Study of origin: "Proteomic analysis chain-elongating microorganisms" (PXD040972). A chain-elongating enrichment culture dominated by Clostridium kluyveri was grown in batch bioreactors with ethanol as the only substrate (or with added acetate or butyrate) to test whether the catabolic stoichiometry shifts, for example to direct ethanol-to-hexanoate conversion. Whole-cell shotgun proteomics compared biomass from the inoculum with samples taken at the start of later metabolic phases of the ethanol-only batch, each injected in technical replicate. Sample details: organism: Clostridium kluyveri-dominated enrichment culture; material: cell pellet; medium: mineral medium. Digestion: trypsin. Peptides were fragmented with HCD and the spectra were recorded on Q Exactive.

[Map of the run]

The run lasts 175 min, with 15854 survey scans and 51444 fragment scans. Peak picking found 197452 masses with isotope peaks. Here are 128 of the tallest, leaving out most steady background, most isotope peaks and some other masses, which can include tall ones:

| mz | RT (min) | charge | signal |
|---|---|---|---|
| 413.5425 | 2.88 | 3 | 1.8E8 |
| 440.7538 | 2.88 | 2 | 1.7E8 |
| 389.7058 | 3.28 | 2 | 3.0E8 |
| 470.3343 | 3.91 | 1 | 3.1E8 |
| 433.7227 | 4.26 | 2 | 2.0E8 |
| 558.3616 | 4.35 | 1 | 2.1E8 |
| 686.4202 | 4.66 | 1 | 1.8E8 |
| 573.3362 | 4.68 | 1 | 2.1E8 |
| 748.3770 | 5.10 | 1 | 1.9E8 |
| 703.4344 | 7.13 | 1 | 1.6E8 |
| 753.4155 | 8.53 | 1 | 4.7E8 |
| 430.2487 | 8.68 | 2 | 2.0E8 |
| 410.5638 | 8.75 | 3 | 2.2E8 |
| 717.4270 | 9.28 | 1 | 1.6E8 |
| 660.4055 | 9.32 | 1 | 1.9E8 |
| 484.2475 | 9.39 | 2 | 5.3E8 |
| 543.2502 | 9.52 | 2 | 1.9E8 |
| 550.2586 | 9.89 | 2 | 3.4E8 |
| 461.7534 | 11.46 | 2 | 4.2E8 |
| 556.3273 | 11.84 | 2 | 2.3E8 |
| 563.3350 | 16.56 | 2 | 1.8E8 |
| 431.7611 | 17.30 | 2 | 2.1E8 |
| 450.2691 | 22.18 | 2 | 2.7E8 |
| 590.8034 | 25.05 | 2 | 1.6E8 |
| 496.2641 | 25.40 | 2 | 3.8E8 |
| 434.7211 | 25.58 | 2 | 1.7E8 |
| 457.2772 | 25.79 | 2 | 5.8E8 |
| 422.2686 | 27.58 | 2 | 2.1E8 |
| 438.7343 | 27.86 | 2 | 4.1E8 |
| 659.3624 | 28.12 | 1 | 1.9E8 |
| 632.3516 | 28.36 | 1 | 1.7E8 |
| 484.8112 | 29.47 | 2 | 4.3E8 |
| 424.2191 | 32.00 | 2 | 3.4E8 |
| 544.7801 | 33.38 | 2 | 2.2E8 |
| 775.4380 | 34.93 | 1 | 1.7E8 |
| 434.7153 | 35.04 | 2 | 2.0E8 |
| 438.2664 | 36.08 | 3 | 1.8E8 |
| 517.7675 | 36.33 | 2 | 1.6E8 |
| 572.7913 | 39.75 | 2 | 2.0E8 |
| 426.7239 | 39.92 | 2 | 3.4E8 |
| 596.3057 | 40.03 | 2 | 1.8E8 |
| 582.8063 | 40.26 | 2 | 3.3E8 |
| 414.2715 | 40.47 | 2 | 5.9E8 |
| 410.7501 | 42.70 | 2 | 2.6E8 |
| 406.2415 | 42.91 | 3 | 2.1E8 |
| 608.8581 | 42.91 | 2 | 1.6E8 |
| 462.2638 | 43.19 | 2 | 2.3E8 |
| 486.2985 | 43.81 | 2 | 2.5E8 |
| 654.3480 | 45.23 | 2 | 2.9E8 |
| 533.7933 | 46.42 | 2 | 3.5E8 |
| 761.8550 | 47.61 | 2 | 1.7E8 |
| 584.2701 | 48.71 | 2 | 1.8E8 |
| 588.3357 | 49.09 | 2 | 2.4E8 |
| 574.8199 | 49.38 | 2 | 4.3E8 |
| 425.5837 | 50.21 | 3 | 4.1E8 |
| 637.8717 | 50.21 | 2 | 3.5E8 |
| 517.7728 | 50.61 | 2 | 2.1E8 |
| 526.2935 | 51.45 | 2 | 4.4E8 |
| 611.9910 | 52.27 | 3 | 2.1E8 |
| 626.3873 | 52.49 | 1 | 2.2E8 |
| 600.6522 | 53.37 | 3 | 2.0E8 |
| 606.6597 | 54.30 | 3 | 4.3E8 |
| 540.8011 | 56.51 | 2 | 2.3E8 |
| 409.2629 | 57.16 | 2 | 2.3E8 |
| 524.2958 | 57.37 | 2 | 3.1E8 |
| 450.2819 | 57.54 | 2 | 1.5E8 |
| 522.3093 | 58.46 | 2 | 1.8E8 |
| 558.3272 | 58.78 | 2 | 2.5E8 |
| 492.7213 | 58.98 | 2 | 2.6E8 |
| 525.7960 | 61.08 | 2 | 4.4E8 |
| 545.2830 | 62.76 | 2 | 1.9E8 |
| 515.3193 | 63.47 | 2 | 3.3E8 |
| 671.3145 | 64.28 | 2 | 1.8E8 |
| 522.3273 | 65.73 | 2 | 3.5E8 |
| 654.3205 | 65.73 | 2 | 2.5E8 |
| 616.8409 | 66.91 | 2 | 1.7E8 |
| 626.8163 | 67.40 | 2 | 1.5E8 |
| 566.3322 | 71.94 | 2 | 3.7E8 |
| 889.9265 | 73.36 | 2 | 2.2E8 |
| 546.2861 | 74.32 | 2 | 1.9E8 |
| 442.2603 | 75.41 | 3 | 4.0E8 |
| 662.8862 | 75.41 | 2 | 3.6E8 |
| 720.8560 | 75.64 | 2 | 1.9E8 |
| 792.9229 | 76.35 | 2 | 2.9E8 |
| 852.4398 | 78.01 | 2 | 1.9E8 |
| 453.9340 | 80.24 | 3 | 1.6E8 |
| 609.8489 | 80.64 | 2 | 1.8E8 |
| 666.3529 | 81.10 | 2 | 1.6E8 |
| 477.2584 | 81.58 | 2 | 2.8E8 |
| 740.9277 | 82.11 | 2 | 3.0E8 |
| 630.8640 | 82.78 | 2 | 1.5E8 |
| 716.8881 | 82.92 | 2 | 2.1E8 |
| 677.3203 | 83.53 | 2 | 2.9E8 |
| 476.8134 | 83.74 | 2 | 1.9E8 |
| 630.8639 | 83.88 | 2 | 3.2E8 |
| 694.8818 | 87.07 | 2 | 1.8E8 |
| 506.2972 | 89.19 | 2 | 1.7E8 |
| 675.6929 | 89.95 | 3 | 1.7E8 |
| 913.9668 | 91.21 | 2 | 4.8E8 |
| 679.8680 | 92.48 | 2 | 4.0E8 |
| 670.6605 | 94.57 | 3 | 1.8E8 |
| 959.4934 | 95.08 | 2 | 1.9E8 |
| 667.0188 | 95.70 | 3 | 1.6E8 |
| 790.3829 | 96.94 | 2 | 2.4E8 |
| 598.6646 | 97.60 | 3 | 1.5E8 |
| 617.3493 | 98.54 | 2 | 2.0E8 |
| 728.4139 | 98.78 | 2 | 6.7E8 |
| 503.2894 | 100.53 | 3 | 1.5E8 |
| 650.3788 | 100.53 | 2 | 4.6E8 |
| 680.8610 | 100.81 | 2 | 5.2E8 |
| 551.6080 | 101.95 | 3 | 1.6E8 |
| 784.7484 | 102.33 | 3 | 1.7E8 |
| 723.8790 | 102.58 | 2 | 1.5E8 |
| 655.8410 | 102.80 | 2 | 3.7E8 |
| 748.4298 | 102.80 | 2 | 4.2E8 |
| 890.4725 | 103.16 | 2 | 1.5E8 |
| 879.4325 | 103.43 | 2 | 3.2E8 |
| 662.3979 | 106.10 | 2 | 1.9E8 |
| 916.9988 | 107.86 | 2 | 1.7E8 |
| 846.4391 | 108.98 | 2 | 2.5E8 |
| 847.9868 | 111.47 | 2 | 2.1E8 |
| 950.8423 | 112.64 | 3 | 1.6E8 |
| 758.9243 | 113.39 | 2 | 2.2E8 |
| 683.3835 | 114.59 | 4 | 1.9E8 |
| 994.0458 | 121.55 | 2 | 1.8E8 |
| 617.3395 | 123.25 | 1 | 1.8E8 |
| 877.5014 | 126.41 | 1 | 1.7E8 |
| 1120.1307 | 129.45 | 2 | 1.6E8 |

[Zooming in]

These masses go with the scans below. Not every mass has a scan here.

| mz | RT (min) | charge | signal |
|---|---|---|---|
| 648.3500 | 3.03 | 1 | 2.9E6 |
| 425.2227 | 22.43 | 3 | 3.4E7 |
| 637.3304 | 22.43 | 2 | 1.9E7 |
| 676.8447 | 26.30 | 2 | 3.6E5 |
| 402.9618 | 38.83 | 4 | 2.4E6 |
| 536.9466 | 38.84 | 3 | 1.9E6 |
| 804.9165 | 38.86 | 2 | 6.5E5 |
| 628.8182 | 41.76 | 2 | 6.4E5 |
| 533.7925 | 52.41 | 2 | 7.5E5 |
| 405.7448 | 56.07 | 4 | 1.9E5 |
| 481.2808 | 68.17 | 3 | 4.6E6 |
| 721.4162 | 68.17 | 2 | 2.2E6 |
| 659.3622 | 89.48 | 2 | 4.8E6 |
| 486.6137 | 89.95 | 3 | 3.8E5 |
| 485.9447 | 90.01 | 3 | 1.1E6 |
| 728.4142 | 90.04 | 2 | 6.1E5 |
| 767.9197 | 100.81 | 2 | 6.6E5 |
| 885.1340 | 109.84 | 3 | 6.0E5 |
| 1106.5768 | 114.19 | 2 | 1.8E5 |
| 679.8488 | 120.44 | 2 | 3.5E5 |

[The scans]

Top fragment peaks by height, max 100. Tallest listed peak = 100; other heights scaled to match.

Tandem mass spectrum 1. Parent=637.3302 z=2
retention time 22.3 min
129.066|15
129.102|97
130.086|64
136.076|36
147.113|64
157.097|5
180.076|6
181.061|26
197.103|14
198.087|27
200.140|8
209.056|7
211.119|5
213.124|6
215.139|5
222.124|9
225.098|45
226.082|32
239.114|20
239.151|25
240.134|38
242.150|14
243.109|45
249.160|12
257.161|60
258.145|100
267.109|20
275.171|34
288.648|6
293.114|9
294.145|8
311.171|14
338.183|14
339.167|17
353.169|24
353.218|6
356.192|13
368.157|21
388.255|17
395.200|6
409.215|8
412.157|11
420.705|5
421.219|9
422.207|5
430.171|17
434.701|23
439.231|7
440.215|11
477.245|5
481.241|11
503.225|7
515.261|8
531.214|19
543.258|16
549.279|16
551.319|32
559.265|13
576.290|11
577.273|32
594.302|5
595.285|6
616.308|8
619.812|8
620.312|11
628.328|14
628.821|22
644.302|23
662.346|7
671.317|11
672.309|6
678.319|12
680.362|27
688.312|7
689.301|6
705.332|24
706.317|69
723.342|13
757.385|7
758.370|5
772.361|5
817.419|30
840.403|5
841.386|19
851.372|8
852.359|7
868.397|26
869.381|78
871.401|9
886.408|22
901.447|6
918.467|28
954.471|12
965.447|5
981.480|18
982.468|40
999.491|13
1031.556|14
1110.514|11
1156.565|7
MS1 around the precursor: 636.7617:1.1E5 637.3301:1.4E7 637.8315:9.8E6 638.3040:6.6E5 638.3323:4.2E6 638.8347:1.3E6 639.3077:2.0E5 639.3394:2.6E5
Leading candidate: QNLTHEYIQK
Confidence: 99%
Other possibilities: none found
Ion assignments: 258.145: y2-NH3, 129.102: y1-H2O, 869.381: b7-NH3, 706.317: b6-NH3, 147.113: y1, 130.086: y1-NH3, 257.161: y2-H2O, 243.109: b2, 225.098: b2-H2O, 982.468: b8-NH3, 136.076: immonium Y, 275.171: y2, 551.319: y4, 226.082: b2-NH3, 577.273: b5-NH3, 817.419: y6, 918.467: y7, 680.362: y5, 868.397: b7-H2O, 353.169: b6-H2O++, 705.332: b6-H2O, 434.701: b7-H2O++, 628.821: prec-NH3++, 886.408: b7, 368.157: int(THE), 267.109: int(HE), 239.114: int(TH), 981.480: b8-H2O, 430.171: int(HEY), 339.167: b3-NH3, 388.255: y3, 543.258: int(HEYI), 338.183: b3-H2O, 242.150: int(IQ), 628.328: prec-H2O++, 1031.556: y8, 356.192: b3, 723.342: b6, 999.491: b8, 440.215: b4-NH3, 1110.514: b9-NH3, 481.241: int(LTHE), 576.290: b5-H2O, 293.114: int(EY), 409.215: y6++, 439.231: b4-H2O, 662.346: y5-H2O, 901.447: y7-NH3, 288.648: b5-H2O++, 211.119: int(TH-CO), 594.302: b5, 215.139: int(LT)

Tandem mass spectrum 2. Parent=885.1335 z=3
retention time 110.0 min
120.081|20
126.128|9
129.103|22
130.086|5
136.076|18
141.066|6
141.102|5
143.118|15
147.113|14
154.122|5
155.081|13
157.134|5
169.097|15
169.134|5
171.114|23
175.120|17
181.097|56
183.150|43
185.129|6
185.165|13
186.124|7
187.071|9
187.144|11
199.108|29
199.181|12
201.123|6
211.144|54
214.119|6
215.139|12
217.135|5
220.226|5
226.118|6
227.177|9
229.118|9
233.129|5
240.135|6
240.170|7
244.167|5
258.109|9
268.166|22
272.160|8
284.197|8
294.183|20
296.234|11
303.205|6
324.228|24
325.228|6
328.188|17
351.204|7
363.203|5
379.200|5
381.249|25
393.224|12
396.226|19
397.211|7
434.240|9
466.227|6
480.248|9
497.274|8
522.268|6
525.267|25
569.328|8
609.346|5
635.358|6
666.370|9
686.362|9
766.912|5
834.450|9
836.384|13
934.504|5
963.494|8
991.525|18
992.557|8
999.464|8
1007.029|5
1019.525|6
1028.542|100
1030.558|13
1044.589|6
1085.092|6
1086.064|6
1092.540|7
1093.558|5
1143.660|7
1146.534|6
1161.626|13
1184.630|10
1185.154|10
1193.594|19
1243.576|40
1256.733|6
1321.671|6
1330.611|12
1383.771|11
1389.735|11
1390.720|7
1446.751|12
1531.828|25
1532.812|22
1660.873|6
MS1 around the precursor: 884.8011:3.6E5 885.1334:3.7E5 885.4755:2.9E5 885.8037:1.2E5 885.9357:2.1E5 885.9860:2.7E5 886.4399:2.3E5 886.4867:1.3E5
Leading candidate: ADVPTIPGIQEPIKTEEQALEFAR with an M+1 precursor
Confidence: 99%
Other possibilities: none found
Ion assignments: 1028.542: y18++, 525.267: int(PGIQE), 381.249: int(IPGI), 1531.828: y13, 268.166: int(IPG), 120.081: immonium F, 396.226: int(PGIQ), 1193.594: y10, 175.120: y1, 393.224: y3, 834.450: y7, 187.071: b2, 569.328: int(PIKTE), 992.557: b10, 963.494: y8, 1092.540: y9, 466.227: b5-H2O, 1321.671: y11, 1660.873: y14, 1019.525: y18-H2O++, 635.358: y5, 522.268: y4, 1085.092: y19++

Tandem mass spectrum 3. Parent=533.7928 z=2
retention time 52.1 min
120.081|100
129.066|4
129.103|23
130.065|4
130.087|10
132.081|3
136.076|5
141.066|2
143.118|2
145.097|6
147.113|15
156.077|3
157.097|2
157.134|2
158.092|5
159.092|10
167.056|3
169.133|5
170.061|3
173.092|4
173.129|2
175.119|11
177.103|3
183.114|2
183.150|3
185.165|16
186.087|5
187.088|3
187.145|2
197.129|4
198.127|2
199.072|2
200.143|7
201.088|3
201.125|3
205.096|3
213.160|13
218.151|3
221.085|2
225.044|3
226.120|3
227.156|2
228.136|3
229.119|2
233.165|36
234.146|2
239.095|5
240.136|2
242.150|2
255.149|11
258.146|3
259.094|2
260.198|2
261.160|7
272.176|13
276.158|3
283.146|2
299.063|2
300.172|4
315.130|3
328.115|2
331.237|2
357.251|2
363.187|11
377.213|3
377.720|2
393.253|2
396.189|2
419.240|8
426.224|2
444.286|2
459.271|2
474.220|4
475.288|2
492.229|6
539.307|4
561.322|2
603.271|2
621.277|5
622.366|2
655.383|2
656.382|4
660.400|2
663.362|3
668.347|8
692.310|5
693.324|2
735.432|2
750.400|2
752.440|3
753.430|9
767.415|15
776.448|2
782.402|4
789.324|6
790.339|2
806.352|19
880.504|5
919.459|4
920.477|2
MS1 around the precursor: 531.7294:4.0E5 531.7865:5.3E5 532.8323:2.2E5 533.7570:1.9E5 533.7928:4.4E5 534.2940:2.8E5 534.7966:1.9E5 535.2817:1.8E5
Leading candidate: WLVELNHR
Confidence: 90%
Other possibilities: none found
Ion assignments: 767.415: y6, 272.176: a2, 175.119: y1, 159.092: immonium W, 668.347: y5, 880.504: y7, 158.092: y1-NH3, 539.307: y4, 300.172: b2, 426.224: y3, 750.400: y6-NH3

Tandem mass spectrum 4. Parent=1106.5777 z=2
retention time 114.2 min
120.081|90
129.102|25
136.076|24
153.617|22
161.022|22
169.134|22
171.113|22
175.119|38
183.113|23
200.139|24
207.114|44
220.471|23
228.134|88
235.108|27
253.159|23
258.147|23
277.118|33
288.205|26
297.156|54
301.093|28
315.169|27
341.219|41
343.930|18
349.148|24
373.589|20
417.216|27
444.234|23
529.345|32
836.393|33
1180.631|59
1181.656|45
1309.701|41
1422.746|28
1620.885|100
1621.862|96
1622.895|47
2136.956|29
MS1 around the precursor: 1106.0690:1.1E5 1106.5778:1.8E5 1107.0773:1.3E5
Leading candidate: INSFEPTLEFYNQVQIIR with an M+1 precursor
Confidence: 99%
Other possibilities: none found
Ion assignments: 1620.885: y13, 120.081: immonium F, 228.134: b2, 1180.631: y9, 297.156: b3-H2O, 207.114: int(SF-CO), 1309.701: y10, 341.219: int(VQI), 175.119: y1, 277.118: int(FE), 529.345: y4, 1422.746: y11, 235.108: int(SF), 315.169: b3, 288.205: y2, 136.076: immonium Y, 200.139: a2

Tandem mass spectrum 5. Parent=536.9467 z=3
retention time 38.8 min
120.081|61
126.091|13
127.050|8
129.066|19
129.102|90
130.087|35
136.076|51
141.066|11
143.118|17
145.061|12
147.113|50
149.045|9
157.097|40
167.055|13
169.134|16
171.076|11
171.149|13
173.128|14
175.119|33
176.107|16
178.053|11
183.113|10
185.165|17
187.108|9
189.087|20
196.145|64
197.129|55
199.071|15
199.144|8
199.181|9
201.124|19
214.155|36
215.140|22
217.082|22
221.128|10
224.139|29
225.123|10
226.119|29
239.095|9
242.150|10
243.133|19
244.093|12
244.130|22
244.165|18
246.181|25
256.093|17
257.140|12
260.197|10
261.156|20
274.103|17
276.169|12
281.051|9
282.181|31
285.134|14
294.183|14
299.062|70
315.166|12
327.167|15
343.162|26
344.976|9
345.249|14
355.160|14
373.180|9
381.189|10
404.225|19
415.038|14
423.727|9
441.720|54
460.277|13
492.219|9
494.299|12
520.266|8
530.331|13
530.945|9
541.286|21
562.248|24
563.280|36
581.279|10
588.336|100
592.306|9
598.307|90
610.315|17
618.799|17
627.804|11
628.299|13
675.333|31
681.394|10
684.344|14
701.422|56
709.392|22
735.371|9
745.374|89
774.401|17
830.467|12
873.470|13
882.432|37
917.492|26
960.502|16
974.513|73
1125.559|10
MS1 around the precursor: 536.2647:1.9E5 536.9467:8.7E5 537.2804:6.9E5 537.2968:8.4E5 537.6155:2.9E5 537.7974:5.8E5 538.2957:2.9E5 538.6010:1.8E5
Leading candidate: QLLESGVHFGHQTR
Confidence: 99%
Other possibilities: none found
Ion assignments: 598.307: y5, 745.374: y6, 120.081: immonium F, 441.720: y7++, 882.432: y7, 563.280: y10++, 214.155: a2, 175.119: y1, 675.333: y12-H2O++, 226.119: int(SGV-H2O), 224.139: b2-H2O, 709.392: b7-H2O, 244.130: int(SGV), 541.286: y4, 404.225: y3, 618.799: y11-H2O++, 610.315: b6-H2O, 256.093: int(ESG-H2O), 274.103: int(ESG), 684.344: y12++, 276.169: y2, 627.804: y11++, 242.150: b2, 381.189: int(SGVH), 581.279: y5-NH3, 225.123: b2-NH3, 1125.559: y10, 530.945: prec-H2O+++, 423.727: b8-H2O++

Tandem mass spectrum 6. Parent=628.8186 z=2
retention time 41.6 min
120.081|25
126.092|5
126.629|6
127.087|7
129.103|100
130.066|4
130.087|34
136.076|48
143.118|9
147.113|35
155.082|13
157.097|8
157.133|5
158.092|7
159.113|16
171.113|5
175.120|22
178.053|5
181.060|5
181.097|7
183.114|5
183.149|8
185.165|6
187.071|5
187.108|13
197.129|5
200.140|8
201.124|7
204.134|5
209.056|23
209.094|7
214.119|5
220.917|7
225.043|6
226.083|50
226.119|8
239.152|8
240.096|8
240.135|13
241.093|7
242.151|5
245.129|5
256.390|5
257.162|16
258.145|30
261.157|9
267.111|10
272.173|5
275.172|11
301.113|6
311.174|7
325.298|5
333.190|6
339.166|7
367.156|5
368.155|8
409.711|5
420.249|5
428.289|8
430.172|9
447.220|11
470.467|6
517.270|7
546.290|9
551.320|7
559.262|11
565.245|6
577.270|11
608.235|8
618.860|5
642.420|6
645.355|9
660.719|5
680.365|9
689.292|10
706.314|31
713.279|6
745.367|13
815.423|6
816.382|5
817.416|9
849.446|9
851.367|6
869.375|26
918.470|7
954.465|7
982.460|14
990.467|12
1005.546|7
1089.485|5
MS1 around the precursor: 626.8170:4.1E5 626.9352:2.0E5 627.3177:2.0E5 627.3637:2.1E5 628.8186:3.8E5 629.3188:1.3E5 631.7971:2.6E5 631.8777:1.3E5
Against scan 1, this peptide measures about 17.02 Da lighter. The peaks in common include scan 1's y1, y2, y4, y5, y6 and y7. Moved by the same mass: that scan's b2 to 226.083, b3 to 339.166, b5 to 577.270, b6 to 706.314, b7 to 869.375.
Leading candidate: (pyro)-QNLTHEYIQK
Confidence: 99%
Other possibilities: none found
Ion assignments: 129.103: y1-H2O, 226.083: b2, 136.076: immonium Y, 147.113: y1, 130.087: y1-NH3, 706.314: b6, 258.145: y2-NH3, 869.375: b7, 209.056: b2-NH3, 257.162: y2-H2O, 982.460: b8, 559.262: b5-H2O, 275.172: y2, 577.270: b5, 689.292: b6-NH3, 680.365: y5, 430.172: int(HEY), 817.416: y6, 368.155: int(THE), 551.320: y4, 339.166: b3, 311.174: a3, 918.470: y7, 954.465: a8, 851.367: b7-H2O

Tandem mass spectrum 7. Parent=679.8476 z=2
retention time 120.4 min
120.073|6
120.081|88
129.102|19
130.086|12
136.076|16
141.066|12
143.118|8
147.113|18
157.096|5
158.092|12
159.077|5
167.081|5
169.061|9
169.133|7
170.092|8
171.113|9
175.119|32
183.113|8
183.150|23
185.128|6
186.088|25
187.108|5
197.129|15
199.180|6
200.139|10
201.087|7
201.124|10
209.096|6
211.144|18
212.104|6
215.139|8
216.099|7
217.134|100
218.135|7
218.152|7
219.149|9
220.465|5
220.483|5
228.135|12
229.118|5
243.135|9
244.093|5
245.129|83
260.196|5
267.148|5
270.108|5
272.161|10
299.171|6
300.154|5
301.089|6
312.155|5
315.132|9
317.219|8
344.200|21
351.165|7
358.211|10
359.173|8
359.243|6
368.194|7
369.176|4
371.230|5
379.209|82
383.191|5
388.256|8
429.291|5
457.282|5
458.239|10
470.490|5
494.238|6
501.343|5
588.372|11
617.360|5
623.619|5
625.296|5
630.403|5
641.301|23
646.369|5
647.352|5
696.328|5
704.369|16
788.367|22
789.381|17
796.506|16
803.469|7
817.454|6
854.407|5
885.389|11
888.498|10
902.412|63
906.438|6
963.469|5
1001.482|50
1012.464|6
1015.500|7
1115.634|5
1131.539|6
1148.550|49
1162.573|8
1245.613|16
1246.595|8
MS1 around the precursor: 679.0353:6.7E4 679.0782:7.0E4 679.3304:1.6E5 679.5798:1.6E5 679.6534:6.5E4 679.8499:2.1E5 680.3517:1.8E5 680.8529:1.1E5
Leading candidate: VPFLNFFDGFR
Confidence: 99%
Other possibilities: none found
Ion assignments: 120.081: immonium F, 379.209: y3, 902.412: y7, 175.119: y1, 641.301: y5, 788.367: y6, 344.200: b3, 197.129: b2, 158.092: y1-NH3, 885.389: y7-NH3, 358.211: int(PFL), 1162.573: y9, 169.133: a2, 1015.500: y8, 494.238: y4, 963.469: b8-NH3, 312.155: y5-H2O++, 457.282: b4

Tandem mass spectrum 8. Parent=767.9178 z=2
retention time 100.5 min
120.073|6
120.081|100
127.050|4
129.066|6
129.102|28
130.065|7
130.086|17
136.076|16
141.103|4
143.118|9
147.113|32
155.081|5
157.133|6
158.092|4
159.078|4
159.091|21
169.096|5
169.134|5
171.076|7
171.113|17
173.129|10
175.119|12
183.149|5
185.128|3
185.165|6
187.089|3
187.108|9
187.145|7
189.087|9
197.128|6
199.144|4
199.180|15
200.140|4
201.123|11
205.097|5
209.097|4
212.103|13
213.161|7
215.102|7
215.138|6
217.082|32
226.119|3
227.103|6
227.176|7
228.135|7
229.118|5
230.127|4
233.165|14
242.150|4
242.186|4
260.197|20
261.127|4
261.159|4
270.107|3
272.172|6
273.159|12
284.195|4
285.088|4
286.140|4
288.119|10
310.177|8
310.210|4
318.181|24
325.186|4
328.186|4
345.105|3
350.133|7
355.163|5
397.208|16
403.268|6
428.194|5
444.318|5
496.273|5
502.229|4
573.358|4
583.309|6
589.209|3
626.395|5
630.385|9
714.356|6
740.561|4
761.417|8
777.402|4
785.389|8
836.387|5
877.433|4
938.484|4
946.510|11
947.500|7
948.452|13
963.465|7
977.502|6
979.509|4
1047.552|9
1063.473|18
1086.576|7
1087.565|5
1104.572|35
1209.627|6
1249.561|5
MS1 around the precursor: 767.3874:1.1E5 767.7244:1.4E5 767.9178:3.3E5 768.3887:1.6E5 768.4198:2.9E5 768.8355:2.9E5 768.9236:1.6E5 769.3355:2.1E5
Leading candidate: IGFIGTGQMGEAILK
Confidence: 99%
Other possibilities: none found
Ion assignments: 120.081: immonium F, 1104.572: y11, 147.113: y1, 129.102: y1-H2O, 318.181: b3, 260.197: y2, 171.113: b2, 130.086: y1-NH3, 946.510: y9, 143.118: a2, 1047.552: y10, 630.385: y6, 761.417: y7, 444.318: y4, 242.186: y2-H2O, 573.358: y5
Another precursor seems to contribute: TDAWDYAMSVSYK (2+), giving 217.082: b2, 288.119: b3, 310.177: y2, 397.208: y3, 496.273: y4, 583.309: y5, 785.389: y7, 948.452: y8, 1063.473: y9, 1249.561: y10

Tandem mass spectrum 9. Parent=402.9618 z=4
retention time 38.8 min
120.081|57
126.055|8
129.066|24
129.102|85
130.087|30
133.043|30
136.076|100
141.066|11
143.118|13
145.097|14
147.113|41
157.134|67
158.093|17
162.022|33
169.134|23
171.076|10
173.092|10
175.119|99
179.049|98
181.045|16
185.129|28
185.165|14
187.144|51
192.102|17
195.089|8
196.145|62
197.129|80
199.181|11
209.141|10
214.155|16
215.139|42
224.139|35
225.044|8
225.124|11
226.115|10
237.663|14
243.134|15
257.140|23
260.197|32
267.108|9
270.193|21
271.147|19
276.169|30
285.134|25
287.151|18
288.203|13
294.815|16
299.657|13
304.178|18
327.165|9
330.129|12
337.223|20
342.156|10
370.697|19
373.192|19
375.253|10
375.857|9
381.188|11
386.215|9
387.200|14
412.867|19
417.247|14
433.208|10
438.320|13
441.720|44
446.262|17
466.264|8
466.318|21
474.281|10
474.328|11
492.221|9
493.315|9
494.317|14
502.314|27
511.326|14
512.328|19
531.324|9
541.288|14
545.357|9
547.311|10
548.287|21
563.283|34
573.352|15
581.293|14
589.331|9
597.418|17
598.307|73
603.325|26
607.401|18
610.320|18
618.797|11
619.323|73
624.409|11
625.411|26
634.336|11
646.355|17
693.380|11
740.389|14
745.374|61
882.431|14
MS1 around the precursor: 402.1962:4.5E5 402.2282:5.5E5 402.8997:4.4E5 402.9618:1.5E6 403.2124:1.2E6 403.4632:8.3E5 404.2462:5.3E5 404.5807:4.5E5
The same neutral mass as scan 5, at another charge and at about the same time. Shared peaks include scan 5's y1, y2, y4, y5, y6, y7, y7++ and y10++.
Leading candidate: QLLESGVHFGHQTR
Confidence: 99%
Other possibilities: none found
Ion assignments: 175.119: y1, 598.307: y5, 745.374: y6, 120.081: immonium F, 441.720: y7++, 224.139: b2-H2O, 563.283: y10++, 276.169: y2, 337.223: b3-H2O, 373.192: y6++, 271.147: y4++, 610.320: b6-H2O, 158.093: y1-NH3, 214.155: a2, 294.815: y7+++, 387.200: y3-NH3, 882.431: y7, 541.288: y4, 299.657: y5++, 381.188: int(SGVH), 225.124: b2-NH3, 618.797: y11-H2O++, 433.208: y7-NH3++, 342.156: int(HFG), 386.215: y3-H2O, 375.857: y10+++, 466.264: b4-H2O

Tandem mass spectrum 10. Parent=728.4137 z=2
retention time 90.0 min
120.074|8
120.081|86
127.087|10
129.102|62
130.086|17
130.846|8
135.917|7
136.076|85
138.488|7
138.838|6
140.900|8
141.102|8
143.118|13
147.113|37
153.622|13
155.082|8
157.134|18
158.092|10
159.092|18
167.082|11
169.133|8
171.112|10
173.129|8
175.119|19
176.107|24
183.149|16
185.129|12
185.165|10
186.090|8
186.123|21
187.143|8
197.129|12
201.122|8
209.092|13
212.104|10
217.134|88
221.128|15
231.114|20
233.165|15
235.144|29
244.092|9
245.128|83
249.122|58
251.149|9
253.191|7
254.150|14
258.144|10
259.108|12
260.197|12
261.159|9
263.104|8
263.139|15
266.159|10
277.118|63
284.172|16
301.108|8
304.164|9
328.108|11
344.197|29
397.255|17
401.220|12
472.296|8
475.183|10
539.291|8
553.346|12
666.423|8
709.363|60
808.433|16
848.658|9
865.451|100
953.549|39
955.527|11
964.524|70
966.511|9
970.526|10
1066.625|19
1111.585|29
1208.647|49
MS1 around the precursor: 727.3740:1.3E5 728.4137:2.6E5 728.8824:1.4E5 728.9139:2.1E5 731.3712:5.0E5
Leading candidate: EFIIGTEIGVLHK
Confidence: 99%
Other possibilities: none found
Ion assignments: 120.081: immonium F, 277.118: b2, 129.102: y1-H2O, 249.122: a2, 953.549: y9, 147.113: y1, 1066.625: y10, 397.255: y3, 130.086: y1-NH3, 284.172: y2, 259.108: b2-H2O, 553.346: y5, 266.159: y2-H2O, 666.423: y6

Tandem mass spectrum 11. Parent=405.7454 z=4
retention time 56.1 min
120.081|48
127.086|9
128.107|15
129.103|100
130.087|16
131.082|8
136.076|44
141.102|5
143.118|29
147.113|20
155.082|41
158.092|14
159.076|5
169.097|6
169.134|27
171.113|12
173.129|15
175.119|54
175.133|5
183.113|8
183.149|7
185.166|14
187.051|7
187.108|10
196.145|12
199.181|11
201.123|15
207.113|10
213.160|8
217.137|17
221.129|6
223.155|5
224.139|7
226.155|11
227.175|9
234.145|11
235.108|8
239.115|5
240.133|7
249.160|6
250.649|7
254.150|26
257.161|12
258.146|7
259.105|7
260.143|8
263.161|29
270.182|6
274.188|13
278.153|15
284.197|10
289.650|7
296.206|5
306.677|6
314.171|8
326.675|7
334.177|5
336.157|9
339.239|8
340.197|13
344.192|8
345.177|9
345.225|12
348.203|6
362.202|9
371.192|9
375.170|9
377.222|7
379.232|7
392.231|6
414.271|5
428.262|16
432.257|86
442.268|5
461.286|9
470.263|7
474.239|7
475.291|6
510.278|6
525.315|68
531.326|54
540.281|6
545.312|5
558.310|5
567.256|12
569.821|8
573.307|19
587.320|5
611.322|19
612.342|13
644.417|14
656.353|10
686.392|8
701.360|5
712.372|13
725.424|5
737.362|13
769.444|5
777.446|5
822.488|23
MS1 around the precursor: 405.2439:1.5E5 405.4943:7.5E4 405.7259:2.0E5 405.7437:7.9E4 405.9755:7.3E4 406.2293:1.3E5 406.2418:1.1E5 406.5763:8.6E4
Leading candidate: IPGVIGMKPIHIQSK with an M+2 precursor
Confidence: 90%
Other possibilities: none found
Ion assignments: 129.103: y1-H2O, 822.488: y7, 147.113: y1, 130.087: y1-NH3, 612.342: y5, 234.145: y2, 362.202: y3, 345.177: y3-NH3, 344.192: y3-H2O, 569.821: y10++, 183.149: a2, 306.677: y5++, 475.291: y4, 725.424: y6

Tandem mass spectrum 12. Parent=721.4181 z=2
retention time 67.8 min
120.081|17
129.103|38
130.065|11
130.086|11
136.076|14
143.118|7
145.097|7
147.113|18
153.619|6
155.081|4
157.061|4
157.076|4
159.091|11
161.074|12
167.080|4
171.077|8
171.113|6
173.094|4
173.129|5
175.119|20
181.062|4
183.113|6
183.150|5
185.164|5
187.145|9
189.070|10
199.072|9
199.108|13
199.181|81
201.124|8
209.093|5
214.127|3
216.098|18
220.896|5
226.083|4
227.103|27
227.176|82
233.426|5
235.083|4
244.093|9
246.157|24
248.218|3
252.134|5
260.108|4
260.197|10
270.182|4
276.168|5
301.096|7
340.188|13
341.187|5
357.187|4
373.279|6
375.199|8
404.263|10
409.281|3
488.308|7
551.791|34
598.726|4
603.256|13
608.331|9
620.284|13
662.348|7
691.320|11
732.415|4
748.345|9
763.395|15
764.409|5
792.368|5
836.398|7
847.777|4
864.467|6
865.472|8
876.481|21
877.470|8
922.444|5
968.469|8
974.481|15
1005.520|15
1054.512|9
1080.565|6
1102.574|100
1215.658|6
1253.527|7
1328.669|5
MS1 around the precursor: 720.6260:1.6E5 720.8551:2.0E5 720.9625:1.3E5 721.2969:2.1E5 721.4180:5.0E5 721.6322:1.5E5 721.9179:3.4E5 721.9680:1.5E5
Leading candidate: LIIPELTEETRK
Confidence: 99%
Other possibilities: none found
Ion assignments: 1102.574: y9, 227.176: b2, 199.181: a2, 129.103: y1-H2O, 551.791: y9++, 227.103: int(PE), 876.481: y7, 147.113: y1, 763.395: y6, 1005.520: y8, 340.188: int(IPE), 199.108: int(PE-CO), 130.086: y1-NH3, 404.263: y3, 608.331: y10++, 662.348: y5, 1215.658: y10, 209.093: int(PE-H2O)

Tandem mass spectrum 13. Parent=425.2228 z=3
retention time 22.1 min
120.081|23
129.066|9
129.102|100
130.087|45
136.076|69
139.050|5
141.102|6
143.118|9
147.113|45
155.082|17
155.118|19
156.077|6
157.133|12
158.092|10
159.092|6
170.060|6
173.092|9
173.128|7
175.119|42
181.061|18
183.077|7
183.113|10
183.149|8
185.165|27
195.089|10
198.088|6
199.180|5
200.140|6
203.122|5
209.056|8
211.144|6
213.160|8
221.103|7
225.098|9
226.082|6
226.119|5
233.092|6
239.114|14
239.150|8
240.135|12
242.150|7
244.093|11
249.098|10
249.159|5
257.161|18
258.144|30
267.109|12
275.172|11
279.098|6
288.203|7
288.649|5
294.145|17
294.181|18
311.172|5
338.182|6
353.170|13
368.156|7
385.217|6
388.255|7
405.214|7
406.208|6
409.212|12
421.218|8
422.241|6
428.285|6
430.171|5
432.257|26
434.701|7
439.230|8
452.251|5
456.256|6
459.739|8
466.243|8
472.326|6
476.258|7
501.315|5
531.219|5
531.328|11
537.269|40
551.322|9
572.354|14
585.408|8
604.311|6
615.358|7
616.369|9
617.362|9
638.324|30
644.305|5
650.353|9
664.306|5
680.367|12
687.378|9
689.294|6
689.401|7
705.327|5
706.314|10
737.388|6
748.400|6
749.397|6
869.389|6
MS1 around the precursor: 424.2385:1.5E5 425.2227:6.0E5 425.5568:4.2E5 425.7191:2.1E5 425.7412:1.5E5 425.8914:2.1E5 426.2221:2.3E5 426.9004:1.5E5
Same neutral mass as scan 1, at another charge and at about the same time. The peaks in common include scan 1's y1, y2, y3, y4, y5 and y6++.
Leading candidate: QNLTHEYIQK
Confidence: 99%
Other possibilities: none found
Ion assignments: 129.102: y1-H2O, 136.076: immonium Y, 147.113: y1, 130.087: y1-NH3, 258.144: y2-NH3, 257.161: y2-H2O, 353.170: b6-H2O++, 680.367: y5, 409.212: y6++, 275.172: y2, 706.314: b6-NH3, 551.322: y4, 225.098: b2-H2O, 466.243: int(NLTH), 439.230: b4-H2O, 459.739: y7++, 405.214: int(YIQ), 388.255: y3, 368.156: int(THE), 434.701: b7-H2O++, 226.082: b2-NH3, 338.182: b3-H2O, 869.389: b7-NH3, 531.219: int(THEY), 705.327: b6-H2O, 430.171: int(HEY), 288.649: b5-H2O++

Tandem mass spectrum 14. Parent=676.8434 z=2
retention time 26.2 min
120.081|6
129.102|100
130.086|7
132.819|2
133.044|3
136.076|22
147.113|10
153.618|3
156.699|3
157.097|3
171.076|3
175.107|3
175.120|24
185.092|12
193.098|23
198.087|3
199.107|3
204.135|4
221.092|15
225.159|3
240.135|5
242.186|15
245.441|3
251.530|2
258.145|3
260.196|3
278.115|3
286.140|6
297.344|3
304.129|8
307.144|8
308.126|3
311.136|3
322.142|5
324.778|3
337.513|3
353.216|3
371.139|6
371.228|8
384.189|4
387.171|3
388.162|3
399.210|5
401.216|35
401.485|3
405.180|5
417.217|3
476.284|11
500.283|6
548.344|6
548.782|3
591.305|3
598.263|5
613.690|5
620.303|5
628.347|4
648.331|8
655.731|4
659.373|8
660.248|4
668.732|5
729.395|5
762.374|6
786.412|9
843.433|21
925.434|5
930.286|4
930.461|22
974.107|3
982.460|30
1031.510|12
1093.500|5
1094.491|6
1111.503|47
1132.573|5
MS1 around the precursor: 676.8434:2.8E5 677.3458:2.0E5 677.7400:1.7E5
Leading candidate: LKEGYNGDLTSR
Confidence: 65%
Other possibilities: LKEGYNGDITSR (35%)
I/L variants: identical fragment masses.
Ion assignments (best match): 1111.503: y10, 982.460: y9, 175.120: y1, 136.076: immonium Y, 242.186: b2, 476.284: y4, 371.228: b3, 648.331: y6, 762.374: b7, 286.140: int(GDL), 620.303: y11++, 925.434: y8, 1093.500: y10-H2O, 353.216: b3-H2O, 225.159: b2-NH3

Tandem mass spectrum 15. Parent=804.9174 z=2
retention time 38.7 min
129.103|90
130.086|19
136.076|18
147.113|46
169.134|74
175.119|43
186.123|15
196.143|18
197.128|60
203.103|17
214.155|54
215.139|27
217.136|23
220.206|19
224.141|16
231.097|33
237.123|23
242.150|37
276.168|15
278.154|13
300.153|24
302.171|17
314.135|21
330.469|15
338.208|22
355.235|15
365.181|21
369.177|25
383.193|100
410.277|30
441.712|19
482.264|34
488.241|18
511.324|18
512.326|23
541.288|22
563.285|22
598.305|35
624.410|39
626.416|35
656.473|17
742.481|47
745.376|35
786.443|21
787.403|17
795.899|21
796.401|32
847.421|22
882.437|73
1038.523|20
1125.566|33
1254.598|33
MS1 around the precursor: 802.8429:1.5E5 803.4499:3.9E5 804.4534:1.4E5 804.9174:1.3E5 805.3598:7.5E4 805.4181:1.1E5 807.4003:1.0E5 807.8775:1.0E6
The same neutral mass as scan 5, in a different charge state and at about the same time. The peaks in common include scan 5's y1, y2, y4, y5, y6, y7, y10 and y10++.
Leading candidate: QLLESGVHFGHQTR
Confidence: 99%
Other possibilities: none found
Ion assignments: 882.437: y7, 214.155: a2, 175.119: y1, 242.150: b2, 745.376: y6, 598.305: y5, 1254.598: y11, 1125.566: y10, 796.401: prec-NH3++, 338.208: b3-NH3, 541.288: y4, 847.421: b8-NH3, 563.285: y10++, 795.899: prec-H2O++, 1038.523: y9, 224.141: b2-H2O, 276.168: y2, 355.235: b3

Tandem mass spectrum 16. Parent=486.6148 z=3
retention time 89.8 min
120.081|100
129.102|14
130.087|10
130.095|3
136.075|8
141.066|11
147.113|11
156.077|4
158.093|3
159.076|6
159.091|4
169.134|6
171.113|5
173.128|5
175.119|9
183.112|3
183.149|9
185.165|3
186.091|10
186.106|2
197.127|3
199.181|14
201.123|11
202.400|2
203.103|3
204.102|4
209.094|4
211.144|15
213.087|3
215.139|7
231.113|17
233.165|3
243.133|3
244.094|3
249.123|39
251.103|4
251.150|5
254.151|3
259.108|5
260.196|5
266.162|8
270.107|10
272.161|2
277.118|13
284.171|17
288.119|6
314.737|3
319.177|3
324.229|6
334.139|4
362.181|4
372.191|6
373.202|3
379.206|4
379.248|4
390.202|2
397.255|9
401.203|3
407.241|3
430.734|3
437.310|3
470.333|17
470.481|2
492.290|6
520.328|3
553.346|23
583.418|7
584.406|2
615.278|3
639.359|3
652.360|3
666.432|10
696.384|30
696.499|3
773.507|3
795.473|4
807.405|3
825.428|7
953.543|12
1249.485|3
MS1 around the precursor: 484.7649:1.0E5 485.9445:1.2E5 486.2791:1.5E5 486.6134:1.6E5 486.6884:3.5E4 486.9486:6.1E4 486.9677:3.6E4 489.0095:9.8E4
Leading candidate: EFIIGTEIGVLHK with an M+2 precursor
Confidence: 99%
Other possibilities: none found
Ion assignments: 120.081: immonium F, 249.123: a2, 553.346: y5, 284.171: y2, 129.102: y1-H2O, 277.118: b2, 953.543: y9, 141.066: int(GT-H2O), 147.113: y1, 270.107: int(GTE-H2O), 666.432: y6, 130.087: y1-NH3, 397.255: y3, 266.162: y2-H2O, 215.139: int(EI-CO), 159.076: int(GT), 372.191: b3-H2O, 288.119: int(GTE), 251.150: int(LH), 171.113: int(IG), 259.108: b2-H2O, 379.248: y3-H2O, 795.473: y7, 401.203: int(IGTE), 254.151: int(IGT-H2O), 243.133: int(EI), 407.241: int(GVLH), 390.202: b3, 272.161: int(IGT)

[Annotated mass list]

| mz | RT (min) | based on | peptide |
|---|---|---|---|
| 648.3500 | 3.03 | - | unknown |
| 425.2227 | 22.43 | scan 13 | QNLTHEYIQK |
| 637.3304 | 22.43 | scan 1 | QNLTHEYIQK |
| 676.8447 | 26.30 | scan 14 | LKEGYNGDLTSR (I or L uncertain) |
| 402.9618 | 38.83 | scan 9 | QLLESGVHFGHQTR |
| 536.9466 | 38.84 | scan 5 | QLLESGVHFGHQTR |
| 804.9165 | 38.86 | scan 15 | QLLESGVHFGHQTR |
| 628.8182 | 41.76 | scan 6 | (pyro)-QNLTHEYIQK |
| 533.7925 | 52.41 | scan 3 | WLVELNHR |
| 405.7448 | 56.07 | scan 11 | IPGVIGMKPIHIQSK with an M+2 precursor |
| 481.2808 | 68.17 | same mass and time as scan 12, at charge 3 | LIIPELTEETRK |
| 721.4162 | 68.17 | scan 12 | LIIPELTEETRK |
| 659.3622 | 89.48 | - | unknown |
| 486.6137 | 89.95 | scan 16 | EFIIGTEIGVLHK with an M+2 precursor |
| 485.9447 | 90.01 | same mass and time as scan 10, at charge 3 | EFIIGTEIGVLHK |
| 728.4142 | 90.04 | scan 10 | EFIIGTEIGVLHK |
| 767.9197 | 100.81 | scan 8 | IGFIGTGQMGEAILK |
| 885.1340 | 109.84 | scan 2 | ADVPTIPGIQEPIKTEEQALEFAR with an M+1 precursor |
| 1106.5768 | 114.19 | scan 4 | INSFEPTLEFYNQVQIIR with an M+1 precursor |
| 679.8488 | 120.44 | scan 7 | VPFLNFFDGFR |